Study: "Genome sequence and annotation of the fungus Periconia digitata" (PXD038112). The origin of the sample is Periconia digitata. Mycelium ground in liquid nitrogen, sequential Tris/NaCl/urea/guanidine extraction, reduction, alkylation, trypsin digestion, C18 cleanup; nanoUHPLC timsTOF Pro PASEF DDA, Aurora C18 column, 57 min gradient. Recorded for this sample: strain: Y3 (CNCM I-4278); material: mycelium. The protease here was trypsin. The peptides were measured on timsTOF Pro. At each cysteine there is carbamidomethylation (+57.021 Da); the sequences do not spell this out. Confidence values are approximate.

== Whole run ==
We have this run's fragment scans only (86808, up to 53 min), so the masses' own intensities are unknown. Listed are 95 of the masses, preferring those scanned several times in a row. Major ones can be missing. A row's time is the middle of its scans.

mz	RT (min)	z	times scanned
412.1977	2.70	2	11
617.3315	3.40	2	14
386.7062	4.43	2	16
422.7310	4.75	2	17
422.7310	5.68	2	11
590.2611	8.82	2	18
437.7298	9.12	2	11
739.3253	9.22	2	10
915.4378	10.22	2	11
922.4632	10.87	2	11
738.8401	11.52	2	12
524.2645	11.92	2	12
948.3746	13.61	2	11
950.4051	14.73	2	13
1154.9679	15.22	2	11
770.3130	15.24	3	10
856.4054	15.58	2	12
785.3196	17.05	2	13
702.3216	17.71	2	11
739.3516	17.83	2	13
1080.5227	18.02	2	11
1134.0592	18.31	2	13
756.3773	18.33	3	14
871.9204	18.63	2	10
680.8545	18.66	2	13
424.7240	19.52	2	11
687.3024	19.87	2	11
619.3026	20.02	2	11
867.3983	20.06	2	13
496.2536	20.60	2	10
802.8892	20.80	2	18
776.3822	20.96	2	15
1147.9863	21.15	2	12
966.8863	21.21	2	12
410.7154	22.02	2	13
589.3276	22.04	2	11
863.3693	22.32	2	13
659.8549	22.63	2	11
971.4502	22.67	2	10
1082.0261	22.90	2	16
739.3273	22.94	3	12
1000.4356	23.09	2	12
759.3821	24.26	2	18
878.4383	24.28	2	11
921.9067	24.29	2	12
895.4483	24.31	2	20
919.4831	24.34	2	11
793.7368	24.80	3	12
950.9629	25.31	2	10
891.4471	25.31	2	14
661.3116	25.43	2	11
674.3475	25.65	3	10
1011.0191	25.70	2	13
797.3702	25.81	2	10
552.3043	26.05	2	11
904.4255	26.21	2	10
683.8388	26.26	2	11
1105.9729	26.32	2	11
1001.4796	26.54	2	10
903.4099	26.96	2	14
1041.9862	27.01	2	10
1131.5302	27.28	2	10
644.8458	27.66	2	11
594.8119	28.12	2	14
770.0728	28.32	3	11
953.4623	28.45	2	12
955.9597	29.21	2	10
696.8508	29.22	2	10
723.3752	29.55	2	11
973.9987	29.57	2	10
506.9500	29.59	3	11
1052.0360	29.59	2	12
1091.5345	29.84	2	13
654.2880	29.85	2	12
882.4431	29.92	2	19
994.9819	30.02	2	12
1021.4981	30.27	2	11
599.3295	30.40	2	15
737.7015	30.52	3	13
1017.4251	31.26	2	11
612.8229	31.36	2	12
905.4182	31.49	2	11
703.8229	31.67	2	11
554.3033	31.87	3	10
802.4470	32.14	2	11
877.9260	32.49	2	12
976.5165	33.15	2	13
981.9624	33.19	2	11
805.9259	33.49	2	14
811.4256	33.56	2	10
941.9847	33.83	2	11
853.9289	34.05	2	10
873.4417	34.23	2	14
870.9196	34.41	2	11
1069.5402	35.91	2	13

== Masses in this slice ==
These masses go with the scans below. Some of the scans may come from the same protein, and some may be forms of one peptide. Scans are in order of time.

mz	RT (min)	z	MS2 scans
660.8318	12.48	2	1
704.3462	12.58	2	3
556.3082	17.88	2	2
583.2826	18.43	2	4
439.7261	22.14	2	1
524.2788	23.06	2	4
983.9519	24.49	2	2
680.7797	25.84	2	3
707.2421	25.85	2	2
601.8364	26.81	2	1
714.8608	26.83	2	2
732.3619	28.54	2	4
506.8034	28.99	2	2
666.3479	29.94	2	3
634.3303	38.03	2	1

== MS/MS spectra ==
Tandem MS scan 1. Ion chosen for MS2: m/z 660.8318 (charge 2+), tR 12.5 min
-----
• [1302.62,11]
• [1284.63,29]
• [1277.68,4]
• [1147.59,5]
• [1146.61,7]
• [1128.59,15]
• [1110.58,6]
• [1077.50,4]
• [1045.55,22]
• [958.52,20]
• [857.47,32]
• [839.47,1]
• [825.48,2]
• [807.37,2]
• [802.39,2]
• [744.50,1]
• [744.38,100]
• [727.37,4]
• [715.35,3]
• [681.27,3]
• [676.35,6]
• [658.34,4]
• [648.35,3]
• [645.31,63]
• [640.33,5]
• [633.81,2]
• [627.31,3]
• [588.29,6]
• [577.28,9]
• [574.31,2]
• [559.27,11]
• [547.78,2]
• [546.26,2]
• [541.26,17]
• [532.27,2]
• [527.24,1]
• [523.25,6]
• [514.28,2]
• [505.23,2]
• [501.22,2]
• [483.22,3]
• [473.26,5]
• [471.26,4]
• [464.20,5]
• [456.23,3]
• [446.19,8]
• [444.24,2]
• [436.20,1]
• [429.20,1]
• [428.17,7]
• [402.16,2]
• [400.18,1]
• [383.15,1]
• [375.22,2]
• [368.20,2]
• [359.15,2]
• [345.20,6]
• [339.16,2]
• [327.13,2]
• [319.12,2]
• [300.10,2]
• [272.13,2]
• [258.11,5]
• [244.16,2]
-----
What each peak is:
- y4, 473.26
- y5 +D, 588.29
- y6 +G, 645.31
- y7 +V, 744.38
- y8 +I, 857.47
- y9 +T, 958.52
- y10 +S, 1045.55
- y11 +T, 1146.61
- b5, 464.20
- b6 +I, 577.28
- b7 +V, 676.35
- b11, 1077.50
- y6-18, 627.31
- y7-17, 727.37
- y8-18, 839.47
- y11-18, 1128.59
- b3-18, 258.11
- b5-18, 446.19
- b6-18, 559.27
- b7-18, 658.34
- a5, 436.20
- a7, 648.35
- int. VGDQ, 400.18
- int. GDQT, 402.16
Candidate sequences:
1. SSTSTIVGDQTPK [confident, 99%]
From: non-specific serine/threonine protein kinase (PDIGIT_LOCUS10793, A0A9W4ULT2)

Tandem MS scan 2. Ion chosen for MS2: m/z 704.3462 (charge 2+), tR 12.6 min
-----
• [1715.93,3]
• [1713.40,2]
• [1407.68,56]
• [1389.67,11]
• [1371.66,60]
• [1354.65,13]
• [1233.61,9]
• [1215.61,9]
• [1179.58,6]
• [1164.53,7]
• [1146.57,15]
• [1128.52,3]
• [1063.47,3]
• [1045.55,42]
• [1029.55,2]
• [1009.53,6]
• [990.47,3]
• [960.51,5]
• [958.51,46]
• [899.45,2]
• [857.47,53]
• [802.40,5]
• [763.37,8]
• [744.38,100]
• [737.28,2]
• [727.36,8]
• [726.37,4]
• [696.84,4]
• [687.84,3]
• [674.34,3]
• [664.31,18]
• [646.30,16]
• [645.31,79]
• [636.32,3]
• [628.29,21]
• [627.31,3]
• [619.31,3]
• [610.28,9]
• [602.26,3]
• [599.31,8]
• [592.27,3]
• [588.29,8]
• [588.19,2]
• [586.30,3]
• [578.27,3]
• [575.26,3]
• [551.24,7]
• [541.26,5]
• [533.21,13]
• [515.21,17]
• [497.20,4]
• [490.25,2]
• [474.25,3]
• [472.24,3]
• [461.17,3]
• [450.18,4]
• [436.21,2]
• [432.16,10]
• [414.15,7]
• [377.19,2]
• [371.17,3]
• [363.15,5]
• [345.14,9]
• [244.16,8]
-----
Against scan 1, the neutral mass is about 87.03 Da heavier. Recurring here: that scan's y5, y6, y7, y8, y9 and y10. Shifted by that mass: that scan's b6 to 664.31 (b7 here), b7 to 763.37 (b8 here), b11 to 1164.53 (b12 here), y11 to 1233.61 (y12 here).
What each peak is:
- y2 +PK, 244.16
- y5 +DQT, 588.29
- y6 +G, 645.31
- y7 +V, 744.38
- y8 +I, 857.47
- y9 +T, 958.51
- y10 +S, 1045.55
- y11 +T, 1146.57
- y12 +S, 1233.61
- b4, 363.15
- b5 +S, 450.18
- b7 +TI, 664.31
- b8 +V, 763.37
- b11 +GDQ, 1063.47
- b12 +T, 1164.53
- y6-18, 627.31
- y6-17, 628.29
- y7-18, 726.37
- y7-17, 727.36
- y12-18, 1215.61
- b4-18, 345.14
- b5-18, 432.16
- b6-18, 533.21
- b7-18, 646.30
- a7, 636.32
- prec, 1407.68
Candidate sequences:
1. SSSTSTIVGDQTPK [confident, 99%]
From: non-specific serine/threonine protein kinase (PDIGIT_LOCUS10793, A0A9W4ULT2)

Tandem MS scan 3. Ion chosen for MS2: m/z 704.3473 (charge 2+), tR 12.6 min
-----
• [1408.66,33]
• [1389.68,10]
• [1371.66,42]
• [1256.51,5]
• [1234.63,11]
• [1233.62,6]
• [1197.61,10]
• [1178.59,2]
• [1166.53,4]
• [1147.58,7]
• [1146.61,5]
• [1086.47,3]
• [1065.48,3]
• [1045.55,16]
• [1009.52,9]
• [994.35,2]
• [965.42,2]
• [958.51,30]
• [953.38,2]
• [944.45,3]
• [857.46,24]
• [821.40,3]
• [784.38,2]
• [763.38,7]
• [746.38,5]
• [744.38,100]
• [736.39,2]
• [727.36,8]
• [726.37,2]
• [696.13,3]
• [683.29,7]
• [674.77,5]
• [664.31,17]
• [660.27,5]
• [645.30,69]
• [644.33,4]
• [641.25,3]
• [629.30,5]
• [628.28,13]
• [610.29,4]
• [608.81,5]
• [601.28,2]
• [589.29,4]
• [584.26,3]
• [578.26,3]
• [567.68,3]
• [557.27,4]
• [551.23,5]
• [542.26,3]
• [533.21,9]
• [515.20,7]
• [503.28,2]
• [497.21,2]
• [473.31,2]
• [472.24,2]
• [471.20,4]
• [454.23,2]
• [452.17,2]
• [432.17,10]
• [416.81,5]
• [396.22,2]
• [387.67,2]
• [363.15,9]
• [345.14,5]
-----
The same precursor as scan 2 and at about the same time. Shared peaks include that scan's b4, b7, b8, y7, y8, y9, y10 and y12.
What each peak is:
- y7, 744.38
- y8 +I, 857.46
- y9 +T, 958.51
- y10 +S, 1045.55
- y11 +T, 1146.61
- y12 +S, 1233.62
- b4, 363.15
- b6 +ST, 551.23
- b7 +I, 664.31
- b8 +V, 763.38
- y6-17, 628.28
- y7-18, 726.37
- y7-17, 727.36
- y12-17^2, 608.81
- b4-18, 345.14
- b5-18, 432.17
- b6-18, 533.21
Candidate sequences:
1. SSSTSTIVGDQTPK [confident, 99%]
From: non-specific serine/threonine protein kinase (PDIGIT_LOCUS10793, A0A9W4ULT2)

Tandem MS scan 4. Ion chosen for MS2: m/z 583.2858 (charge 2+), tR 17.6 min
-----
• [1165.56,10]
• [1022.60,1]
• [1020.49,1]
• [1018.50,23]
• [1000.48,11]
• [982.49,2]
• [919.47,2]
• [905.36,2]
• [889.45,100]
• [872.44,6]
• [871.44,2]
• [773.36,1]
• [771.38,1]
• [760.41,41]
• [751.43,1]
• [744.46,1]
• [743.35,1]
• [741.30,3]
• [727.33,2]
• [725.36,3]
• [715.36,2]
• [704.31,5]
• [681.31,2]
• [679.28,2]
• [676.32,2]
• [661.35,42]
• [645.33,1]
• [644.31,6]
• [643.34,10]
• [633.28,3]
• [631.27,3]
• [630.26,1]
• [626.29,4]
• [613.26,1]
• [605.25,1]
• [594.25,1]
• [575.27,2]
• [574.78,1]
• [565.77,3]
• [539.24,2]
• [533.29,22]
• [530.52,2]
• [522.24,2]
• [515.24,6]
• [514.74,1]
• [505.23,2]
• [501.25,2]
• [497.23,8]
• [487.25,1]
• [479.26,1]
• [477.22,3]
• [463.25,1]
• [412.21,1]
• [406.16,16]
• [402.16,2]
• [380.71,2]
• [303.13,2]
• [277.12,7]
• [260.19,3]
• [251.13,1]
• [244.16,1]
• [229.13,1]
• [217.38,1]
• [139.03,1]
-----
What each peak is:
- y2 +IK, 260.19
- y5 +ASD, 533.29
- y6 +Q, 661.35
- y7 +V, 760.41
- y7^2, 380.71
- y8 +E, 889.45
- y9 +E, 1018.50
- b2 +FE, 277.12
- b3 +E, 406.16
- b4 +V, 505.23
- b5 +Q, 633.28
- b6 +A, 704.31
- y6-18, 643.34
- y6-17, 644.31
- y8-18, 871.44
- y8-17, 872.44
- y9-18, 1000.48
- a6, 676.32
- prec, 1165.56
- int. QASD, 402.16
Candidate sequences:
1. FEEVQASDIK [confident, 99%]
From: non-specific serine/threonine protein kinase (PDIGIT_LOCUS10793, A0A9W4ULT2)

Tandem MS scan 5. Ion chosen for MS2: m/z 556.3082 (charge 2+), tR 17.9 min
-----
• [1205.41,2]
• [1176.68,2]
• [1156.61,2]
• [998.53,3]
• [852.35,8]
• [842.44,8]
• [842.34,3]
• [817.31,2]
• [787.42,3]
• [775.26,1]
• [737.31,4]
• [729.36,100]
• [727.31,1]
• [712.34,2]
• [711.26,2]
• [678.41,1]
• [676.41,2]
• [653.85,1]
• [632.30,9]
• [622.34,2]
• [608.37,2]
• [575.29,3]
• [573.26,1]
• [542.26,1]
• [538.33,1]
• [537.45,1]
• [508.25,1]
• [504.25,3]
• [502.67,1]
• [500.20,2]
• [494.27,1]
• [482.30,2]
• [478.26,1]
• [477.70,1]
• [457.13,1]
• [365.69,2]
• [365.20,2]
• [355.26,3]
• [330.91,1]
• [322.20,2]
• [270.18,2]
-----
What each peak is:
- y5, 504.25
- y6 +A, 575.29
- y7 +G, 632.30
- y8 +P, 729.36
- y9 +I, 842.44
- y11 +GV, 998.53
- b3 +LGV, 270.18
- b7, 608.37
- y8-17, 712.34
Candidate sequences:
1. LGVIPGAGGSQR [confident, 99%]
From: Probable enoyl-CoA hydratase, mitochondrial (PDIGIT_LOCUS13479, A0A9W4URV5)

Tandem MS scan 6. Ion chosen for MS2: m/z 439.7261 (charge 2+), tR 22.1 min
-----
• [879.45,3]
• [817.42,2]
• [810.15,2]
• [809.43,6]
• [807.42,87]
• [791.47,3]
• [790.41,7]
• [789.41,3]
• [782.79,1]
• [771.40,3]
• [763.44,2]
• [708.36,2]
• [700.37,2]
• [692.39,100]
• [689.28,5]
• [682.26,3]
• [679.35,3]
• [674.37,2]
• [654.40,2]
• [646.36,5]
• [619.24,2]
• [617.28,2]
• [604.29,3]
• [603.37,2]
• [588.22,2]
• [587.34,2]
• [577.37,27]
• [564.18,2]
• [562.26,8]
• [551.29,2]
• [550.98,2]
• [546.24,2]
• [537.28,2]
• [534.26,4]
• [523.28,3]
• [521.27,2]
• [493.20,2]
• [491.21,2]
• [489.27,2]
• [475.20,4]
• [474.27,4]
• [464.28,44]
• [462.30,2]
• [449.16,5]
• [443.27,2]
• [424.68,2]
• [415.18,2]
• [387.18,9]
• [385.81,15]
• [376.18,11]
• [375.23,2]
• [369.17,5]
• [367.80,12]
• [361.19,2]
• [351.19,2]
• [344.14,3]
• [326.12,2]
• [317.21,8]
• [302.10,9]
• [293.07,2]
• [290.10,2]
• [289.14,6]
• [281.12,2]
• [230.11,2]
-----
What each peak is:
- y3 +IGK, 317.21
- y4 +F, 464.28
- y5 +I, 577.37
- y6 +D, 692.39
- y7 +D, 807.42
- b3 +ADD, 302.10
- b4 +I, 415.18
- y6-18, 674.37
- y7-18, 789.41
- a4, 387.18
- int. DDI, 344.14
- int. DIFI, 489.27
Candidate sequences:
1. ADDIFIGK [confident, 99%]
From: non-specific serine/threonine protein kinase (PDIGIT_LOCUS10793, A0A9W4ULT2)

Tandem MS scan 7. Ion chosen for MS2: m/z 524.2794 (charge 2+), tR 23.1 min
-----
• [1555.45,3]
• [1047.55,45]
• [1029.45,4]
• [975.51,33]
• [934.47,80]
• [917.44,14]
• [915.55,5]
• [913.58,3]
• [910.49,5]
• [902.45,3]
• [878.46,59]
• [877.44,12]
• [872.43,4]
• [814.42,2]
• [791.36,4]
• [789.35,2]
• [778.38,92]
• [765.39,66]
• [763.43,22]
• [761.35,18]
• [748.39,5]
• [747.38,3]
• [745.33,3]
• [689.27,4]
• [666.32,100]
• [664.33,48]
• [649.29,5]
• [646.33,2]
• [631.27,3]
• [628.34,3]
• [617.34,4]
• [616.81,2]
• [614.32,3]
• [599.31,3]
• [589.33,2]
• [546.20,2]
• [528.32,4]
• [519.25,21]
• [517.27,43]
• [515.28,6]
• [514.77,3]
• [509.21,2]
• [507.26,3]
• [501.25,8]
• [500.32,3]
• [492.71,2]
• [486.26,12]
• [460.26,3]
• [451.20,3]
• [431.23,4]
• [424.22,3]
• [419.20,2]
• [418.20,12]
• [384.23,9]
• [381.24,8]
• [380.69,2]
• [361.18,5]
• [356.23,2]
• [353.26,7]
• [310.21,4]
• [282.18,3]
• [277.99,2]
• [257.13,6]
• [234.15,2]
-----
What each peak is:
- y3 +ENR, 418.20
- y4 +V, 517.27
- y5 +F, 664.33
- y6 +N, 778.38
- y7 +V, 877.44
- y8 +G, 934.47
- b4, 384.23
- y5-18, 646.33
- y6-17, 761.35
- y6-18^2, 380.69
- y8-17, 917.44
- a4, 356.23
- prec-18^2, 515.28
- prec, 1047.55
- int. VNF, 361.18
Candidate sequences:
1. IGVNFVENR [confident, 99%]
From: non-specific serine/threonine protein kinase (PDIGIT_LOCUS10793, A0A9W4ULT2)

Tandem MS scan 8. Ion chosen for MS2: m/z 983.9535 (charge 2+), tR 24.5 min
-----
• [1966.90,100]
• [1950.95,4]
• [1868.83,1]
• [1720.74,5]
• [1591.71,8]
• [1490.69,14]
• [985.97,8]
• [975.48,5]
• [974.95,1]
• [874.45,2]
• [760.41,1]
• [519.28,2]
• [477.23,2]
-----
What each peak is:
- y5, 519.28
- y8 +GAI, 760.41
- y9 +N, 874.45
- y14, 1490.69
- y15 +T, 1591.71
- y16 +E, 1720.74
- b4, 477.23
- prec-18^2, 974.95
Candidate sequences:
1. VFETPEECTNGAIATAEK [probable, 90%]
From: Probable enoyl-CoA hydratase, mitochondrial (PDIGIT_LOCUS13479, A0A9W4URV5)

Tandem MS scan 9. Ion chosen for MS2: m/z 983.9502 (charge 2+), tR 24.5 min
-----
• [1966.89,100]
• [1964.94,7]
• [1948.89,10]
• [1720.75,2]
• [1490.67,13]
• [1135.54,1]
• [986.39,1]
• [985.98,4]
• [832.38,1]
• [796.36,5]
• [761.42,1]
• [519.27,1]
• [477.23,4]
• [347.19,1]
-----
Same precursor as scan 8 and at about the same time. Recurring here: that scan's b4, y5, y14 and y16.
What each peak is:
- y3 +AEK, 347.19
- y5 +AT, 519.27
- y11, 1135.54
- y14 +PEE, 1490.67
- y15^2 +T, 796.36
- y16 +E, 1720.75
- b4, 477.23
- b7 +PEE, 832.38
- prec, 1966.89
Candidate sequences:
1. VFETPEECTNGAIATAEK [probable, 90%]
From: Probable enoyl-CoA hydratase, mitochondrial (PDIGIT_LOCUS13479, A0A9W4URV5)

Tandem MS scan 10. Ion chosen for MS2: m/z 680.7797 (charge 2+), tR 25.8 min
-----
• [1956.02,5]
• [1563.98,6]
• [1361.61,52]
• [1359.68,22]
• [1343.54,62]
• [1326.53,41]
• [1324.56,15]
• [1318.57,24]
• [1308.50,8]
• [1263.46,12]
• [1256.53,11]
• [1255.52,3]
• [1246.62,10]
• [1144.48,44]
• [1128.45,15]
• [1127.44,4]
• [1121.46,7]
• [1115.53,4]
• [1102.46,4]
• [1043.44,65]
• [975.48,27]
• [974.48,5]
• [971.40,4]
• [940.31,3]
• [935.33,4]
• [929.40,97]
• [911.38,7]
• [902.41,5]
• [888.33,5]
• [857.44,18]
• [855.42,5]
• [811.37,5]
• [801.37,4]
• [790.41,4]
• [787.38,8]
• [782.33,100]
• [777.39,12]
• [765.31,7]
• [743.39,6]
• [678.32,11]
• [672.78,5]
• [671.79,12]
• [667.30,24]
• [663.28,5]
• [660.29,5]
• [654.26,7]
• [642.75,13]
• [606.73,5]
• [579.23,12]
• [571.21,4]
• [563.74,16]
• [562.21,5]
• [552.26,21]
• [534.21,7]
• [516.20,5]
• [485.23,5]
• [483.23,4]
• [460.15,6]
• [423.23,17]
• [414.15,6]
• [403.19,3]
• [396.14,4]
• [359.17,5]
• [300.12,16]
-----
What each peak is:
- y3 +FTR, 423.23
- y4 +E, 552.26
- y5 +D, 667.30
- y6 +D, 782.33
- y7 +F, 929.40
- y8 +N, 1043.44
- y9 +T, 1144.48
- b5, 579.23
- y6-17, 765.31
- y7-18, 911.38
- y9-18^2, 563.74
- b4-18, 414.15
- b5-17, 562.21
- prec-18^2, 671.79
Candidate sequences:
1. DTTNFDDEFTR [confident, 99%]
From: non-specific serine/threonine protein kinase (PDIGIT_LOCUS10793, A0A9W4ULT2)

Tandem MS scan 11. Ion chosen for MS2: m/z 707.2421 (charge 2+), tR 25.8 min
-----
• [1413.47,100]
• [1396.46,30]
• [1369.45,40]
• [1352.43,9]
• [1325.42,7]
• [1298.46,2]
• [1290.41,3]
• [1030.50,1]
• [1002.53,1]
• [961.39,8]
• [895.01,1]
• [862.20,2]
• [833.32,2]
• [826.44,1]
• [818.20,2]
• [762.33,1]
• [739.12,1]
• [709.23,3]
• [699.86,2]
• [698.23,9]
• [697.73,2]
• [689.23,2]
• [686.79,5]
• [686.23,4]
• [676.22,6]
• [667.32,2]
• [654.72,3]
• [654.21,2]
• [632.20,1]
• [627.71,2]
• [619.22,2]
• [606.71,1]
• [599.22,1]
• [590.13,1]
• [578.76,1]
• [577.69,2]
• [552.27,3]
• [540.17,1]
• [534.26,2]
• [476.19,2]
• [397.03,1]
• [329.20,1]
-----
What each peak is: none made
Candidate sequences: none found

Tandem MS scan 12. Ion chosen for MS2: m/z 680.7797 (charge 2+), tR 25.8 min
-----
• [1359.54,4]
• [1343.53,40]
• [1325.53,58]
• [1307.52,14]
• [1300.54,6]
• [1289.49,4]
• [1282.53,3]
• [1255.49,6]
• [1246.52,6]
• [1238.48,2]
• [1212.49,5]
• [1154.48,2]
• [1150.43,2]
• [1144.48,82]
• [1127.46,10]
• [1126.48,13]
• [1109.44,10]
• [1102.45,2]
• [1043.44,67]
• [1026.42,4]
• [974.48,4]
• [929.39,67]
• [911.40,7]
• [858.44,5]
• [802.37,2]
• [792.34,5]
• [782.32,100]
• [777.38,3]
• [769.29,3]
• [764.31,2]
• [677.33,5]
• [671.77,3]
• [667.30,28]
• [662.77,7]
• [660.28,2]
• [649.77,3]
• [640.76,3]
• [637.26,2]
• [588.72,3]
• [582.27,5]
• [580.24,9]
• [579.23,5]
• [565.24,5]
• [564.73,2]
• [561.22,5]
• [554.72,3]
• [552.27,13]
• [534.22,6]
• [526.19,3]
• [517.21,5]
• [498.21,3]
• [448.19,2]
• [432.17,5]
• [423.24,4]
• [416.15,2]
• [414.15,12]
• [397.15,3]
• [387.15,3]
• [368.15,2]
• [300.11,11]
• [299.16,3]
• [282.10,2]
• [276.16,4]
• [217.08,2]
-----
The same precursor as scan 10 and at about the same time. Recurring here: that scan's b5, y3, y4, y5, y6, y7, y8 and y9.
What each peak is:
- y2 +TR, 276.16
- y3 +F, 423.24
- y4 +E, 552.27
- y5 +D, 667.30
- y6 +D, 782.32
- y7 +F, 929.39
- y8 +N, 1043.44
- y9 +T, 1144.48
- b2 +DT, 217.08
- b4 +TN, 432.17
- b5 +F, 579.23
- y6-18, 764.31
- y7-18, 911.40
- y8-17, 1026.42
- y9-18, 1126.48
- y9-17, 1127.46
- b3-18, 300.11
- b4-18, 414.15
- b5-18, 561.22
- prec-18^2, 671.77
Candidate sequences:
1. DTTNFDDEFTR [confident, 99%]
From: non-specific serine/threonine protein kinase (PDIGIT_LOCUS10793, A0A9W4ULT2)

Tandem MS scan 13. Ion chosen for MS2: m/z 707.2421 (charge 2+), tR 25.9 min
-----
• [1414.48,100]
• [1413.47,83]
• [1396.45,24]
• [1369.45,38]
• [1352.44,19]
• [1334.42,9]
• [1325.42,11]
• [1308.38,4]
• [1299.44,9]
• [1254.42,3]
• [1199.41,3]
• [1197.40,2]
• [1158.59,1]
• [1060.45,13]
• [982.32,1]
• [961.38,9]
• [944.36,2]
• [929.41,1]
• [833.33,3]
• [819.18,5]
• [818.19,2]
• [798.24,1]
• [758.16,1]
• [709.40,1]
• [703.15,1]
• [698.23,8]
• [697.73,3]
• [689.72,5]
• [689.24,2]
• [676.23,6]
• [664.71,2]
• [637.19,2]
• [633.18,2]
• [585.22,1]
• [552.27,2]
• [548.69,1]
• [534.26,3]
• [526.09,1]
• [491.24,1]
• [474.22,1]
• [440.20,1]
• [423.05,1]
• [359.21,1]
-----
What each peak is:
- y4, 552.27
- y7 +FD[Cation:Fe]D, 982.32
- y8^2 +N, 548.69
- y9 +T, 1197.40
- y4-18, 534.26
- prec-18^2, 698.23
- prec, 1413.47
- prec M+1, 1414.48
Candidate sequences:
1. DTTNFDDEFTR and an iron(III) ion in place of three protons (+52.911 Da), position not fixed by the fragments [possible, 40%]
2. another sequence or form [possible, 60%]
From: non-specific serine/threonine protein kinase (PDIGIT_LOCUS10793, A0A9W4ULT2), if the peptide is right

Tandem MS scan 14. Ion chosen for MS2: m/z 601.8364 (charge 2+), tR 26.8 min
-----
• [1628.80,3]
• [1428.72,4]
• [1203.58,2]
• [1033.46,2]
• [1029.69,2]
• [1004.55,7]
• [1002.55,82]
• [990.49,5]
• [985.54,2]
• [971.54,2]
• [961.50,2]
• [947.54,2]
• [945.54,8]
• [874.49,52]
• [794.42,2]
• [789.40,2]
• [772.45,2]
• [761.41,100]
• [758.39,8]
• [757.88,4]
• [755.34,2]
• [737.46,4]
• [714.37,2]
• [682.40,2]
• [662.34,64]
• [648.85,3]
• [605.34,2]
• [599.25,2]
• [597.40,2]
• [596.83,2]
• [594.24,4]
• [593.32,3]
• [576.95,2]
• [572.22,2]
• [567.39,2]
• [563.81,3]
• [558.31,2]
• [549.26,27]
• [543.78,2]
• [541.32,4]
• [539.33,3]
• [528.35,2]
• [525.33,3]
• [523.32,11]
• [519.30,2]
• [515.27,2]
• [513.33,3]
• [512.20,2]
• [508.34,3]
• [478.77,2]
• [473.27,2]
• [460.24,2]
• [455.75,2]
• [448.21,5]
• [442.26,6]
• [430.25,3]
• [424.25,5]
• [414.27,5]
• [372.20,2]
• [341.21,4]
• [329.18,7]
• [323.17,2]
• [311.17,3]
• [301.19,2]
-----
What each peak is:
- y4, 448.21
- y5 +T, 549.26
- y6 +L, 662.34
- y7 +V, 761.41
- y8 +I, 874.49
- y9 +A, 945.54
- y9^2, 473.27
- y10 +G, 1002.55
- y11^2 +I, 558.31
- b4, 329.18
- b5 +I, 442.26
- y7-18^2, 372.20
- b4-18, 311.17
- b5-18, 424.25
- b6-18, 523.32
- b8-18, 737.46
- a5, 414.27
- prec-17^2, 593.32
- int. GAIV, 341.21
Candidate sequences:
1. SIGAIVLTGSER [confident, 99%]
From: Probable enoyl-CoA hydratase, mitochondrial (PDIGIT_LOCUS13479, A0A9W4URV5)

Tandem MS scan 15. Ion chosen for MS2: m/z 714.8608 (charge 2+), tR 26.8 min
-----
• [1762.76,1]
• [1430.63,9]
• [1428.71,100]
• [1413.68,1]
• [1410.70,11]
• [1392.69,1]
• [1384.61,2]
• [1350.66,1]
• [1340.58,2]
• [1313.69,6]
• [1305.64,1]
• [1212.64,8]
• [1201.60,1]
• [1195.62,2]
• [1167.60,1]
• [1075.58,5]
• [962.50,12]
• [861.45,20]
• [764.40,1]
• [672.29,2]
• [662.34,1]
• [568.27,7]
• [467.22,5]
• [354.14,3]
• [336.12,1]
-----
What each peak is:
- y6, 764.40
- y7 +P, 861.45
- y8 +T, 962.50
- y9 +L, 1075.58
- y10 +H, 1212.64
- y11 +T, 1313.69
- b3 +DTH, 354.14
- b4 +L, 467.22
- b5 +T, 568.27
- y10-17, 1195.62
- b3-18, 336.12
- prec, 1428.71
Candidate sequences:
1. DTHLTPQNIFSR [confident, 99%]
From: non-specific serine/threonine protein kinase (PDIGIT_LOCUS10793, A0A9W4ULT2)

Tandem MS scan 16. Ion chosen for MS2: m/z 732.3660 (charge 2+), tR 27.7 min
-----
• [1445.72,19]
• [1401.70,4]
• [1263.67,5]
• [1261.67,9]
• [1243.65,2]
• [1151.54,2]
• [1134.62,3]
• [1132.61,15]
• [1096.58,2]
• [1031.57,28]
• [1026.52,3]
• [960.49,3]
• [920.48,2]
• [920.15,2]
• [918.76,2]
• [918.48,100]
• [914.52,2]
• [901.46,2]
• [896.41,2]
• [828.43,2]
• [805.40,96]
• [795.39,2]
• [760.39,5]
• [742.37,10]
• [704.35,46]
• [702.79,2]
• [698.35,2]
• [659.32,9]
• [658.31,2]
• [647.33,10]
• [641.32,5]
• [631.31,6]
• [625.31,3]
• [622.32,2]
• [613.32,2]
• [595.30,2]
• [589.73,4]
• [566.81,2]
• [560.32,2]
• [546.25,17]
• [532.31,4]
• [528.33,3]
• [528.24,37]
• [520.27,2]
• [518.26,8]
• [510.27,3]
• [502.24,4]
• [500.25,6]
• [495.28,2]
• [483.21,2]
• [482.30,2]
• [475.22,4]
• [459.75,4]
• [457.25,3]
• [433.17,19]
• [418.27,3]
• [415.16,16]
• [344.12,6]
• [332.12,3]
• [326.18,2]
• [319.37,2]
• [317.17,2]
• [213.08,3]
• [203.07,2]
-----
What each peak is:
- y4, 418.27
- y5 +N, 532.31
- y6 +D, 647.33
- y7 +G, 704.35
- y8 +T, 805.40
- y9 +L, 918.48
- y9^2, 459.75
- y10 +I, 1031.57
- y11 +T, 1132.61
- y11^2, 566.81
- y12 +E, 1261.67
- b3 +AME, 332.12
- b4 +T, 433.17
- b5 +I, 546.25
- b7 +LT, 760.39
- y9-17, 901.46
- y12-18, 1243.65
- y12-18^2, 622.32
- b4-18, 415.16
- b5-18, 528.24
- b6-18, 641.32
- b7-18, 742.37
- int. METI, 475.22
Candidate sequences:
1. AMETILTGDNISAK [confident, 99%]
From: Probable enoyl-CoA hydratase, mitochondrial (PDIGIT_LOCUS13479, A0A9W4URV5)

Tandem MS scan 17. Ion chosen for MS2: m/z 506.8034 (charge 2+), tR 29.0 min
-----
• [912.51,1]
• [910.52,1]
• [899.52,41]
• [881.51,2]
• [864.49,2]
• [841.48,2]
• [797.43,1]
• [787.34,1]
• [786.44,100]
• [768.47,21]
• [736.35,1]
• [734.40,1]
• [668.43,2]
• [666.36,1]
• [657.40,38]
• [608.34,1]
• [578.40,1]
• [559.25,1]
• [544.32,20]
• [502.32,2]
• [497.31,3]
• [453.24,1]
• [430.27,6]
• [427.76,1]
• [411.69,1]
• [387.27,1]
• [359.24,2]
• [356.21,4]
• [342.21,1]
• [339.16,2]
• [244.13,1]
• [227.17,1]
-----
What each peak is:
- y3 +ALR, 359.24
- y4 +A, 430.27
- y5 +N, 544.32
- y6 +L, 657.40
- y7 +E, 786.44
- y8 +L, 899.52
- b2 +IL, 227.17
- b3 +E, 356.21
- y3-17, 342.21
- y8-18, 881.51
Candidate sequences:
1. ILELNAALR [confident, 99%]
From: Probable enoyl-CoA hydratase, mitochondrial (PDIGIT_LOCUS13479, A0A9W4URV5)

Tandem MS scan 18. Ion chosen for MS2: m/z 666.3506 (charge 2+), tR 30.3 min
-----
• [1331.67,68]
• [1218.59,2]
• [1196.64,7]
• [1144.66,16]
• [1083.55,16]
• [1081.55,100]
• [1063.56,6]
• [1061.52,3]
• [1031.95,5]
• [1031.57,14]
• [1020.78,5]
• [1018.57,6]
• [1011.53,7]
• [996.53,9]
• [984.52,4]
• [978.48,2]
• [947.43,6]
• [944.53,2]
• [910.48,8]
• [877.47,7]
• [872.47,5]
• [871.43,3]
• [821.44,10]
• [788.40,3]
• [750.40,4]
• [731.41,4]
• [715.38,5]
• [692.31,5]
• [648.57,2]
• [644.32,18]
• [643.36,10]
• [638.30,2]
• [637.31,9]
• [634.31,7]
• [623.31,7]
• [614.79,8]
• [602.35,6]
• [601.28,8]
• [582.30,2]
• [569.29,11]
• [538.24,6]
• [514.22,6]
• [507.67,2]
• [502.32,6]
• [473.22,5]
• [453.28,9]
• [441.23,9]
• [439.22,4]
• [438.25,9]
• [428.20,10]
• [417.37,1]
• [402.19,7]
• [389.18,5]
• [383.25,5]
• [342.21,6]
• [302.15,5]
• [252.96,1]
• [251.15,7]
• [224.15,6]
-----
What each peak is:
- y4, 538.24
- y5 +V, 637.31
- y6 +L, 750.40
- y7 +A, 821.44
- y8 +Y, 984.52
- y9 +P, 1081.55
- b2 +HL, 251.15
- b5 +PYA, 582.30
- y9-18, 1063.56
Candidate sequences:
1. HLPYALVDFEK [confident, 99%]
From: non-specific serine/threonine protein kinase (PDIGIT_LOCUS10793, A0A9W4ULT2)

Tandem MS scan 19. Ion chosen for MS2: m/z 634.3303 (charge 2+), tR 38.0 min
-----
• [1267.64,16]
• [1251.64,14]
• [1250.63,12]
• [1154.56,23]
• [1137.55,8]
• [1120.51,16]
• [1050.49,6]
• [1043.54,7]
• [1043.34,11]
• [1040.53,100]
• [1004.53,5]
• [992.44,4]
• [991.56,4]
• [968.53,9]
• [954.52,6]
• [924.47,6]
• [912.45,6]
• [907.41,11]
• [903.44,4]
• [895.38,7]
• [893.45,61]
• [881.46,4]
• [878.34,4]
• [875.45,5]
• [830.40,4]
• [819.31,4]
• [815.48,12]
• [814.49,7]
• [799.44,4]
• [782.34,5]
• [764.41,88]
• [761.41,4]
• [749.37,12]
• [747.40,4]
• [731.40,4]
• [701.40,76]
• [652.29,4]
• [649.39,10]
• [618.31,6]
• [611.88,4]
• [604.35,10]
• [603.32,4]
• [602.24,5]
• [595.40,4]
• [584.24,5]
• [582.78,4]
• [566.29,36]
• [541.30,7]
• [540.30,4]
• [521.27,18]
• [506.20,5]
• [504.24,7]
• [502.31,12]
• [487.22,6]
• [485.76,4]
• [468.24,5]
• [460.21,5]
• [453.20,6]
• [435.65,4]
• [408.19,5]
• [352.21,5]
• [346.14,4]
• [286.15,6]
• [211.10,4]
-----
What each peak is:
- y5, 649.39
- y6 +D, 764.41
- y7 +E, 893.45
- y8 +F, 1040.53
- y9 +N, 1154.56
- b4, 504.24
- b7 +DFE, 895.38
- y7-18, 875.45
- b2-17, 211.10
- b4-17, 487.22
- b5-17, 602.24
- b7-17, 878.34
Candidate sequences:
1. LNFEDFELLK [confident, 99%]
From: non-specific serine/threonine protein kinase (PDIGIT_LOCUS10793, A0A9W4ULT2)

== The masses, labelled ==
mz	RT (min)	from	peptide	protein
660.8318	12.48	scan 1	SSTSTIVGDQTPK	non-specific serine/threonine protein kinase (A0A9W4ULT2)
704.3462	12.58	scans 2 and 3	SSSTSTIVGDQTPK	non-specific serine/threonine protein kinase (A0A9W4ULT2)
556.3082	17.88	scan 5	LGVIPGAGGSQR	Probable enoyl-CoA hydratase, mitochondrial (A0A9W4URV5)
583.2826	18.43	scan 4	FEEVQASDIK	non-specific serine/threonine protein kinase (A0A9W4ULT2)
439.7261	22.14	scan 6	ADDIFIGK	non-specific serine/threonine protein kinase (A0A9W4ULT2)
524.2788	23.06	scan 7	IGVNFVENR	non-specific serine/threonine protein kinase (A0A9W4ULT2)
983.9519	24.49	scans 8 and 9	VFETPEECTNGAIATAEK	Probable enoyl-CoA hydratase, mitochondrial (A0A9W4URV5)
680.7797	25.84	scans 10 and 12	DTTNFDDEFTR	non-specific serine/threonine protein kinase (A0A9W4ULT2)
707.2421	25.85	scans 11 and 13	DTTNFDDEFTR with an iron(III) ion in place of three protons (+52.911 Da); the site is not settled (only a guess)	non-specific serine/threonine protein kinase (A0A9W4ULT2), if the peptide is right
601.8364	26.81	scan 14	SIGAIVLTGSER	Probable enoyl-CoA hydratase, mitochondrial (A0A9W4URV5)
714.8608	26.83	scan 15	DTHLTPQNIFSR	non-specific serine/threonine protein kinase (A0A9W4ULT2)
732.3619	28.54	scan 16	AMETILTGDNISAK	Probable enoyl-CoA hydratase, mitochondrial (A0A9W4URV5)
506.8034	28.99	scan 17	ILELNAALR	Probable enoyl-CoA hydratase, mitochondrial (A0A9W4URV5)
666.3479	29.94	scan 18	HLPYALVDFEK	non-specific serine/threonine protein kinase (A0A9W4ULT2)
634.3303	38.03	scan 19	LNFEDFELLK	non-specific serine/threonine protein kinase (A0A9W4ULT2)

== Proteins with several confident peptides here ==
- Scans 1, 2, 3, 4, 6, 7, 10, 12, 15, 18 and 19: 9 peptides of non-specific serine/threonine protein kinase (PDIGIT_LOCUS10793, A0A9W4ULT2). These scans cover residues 11-36, 150-160, 212-219, 226-235, 261-269, 273-282 and 561-571 of its 619 residues. Scan 13 may belong here too.
- Scans 5, 8, 9, 14, 16 and 17: 5 peptides of Probable enoyl-CoA hydratase, mitochondrial (PDIGIT_LOCUS13479, A0A9W4URV5). These scans cover residues 64-72, 79-90, 166-177, 187-200 and 211-228 of its 290 residues.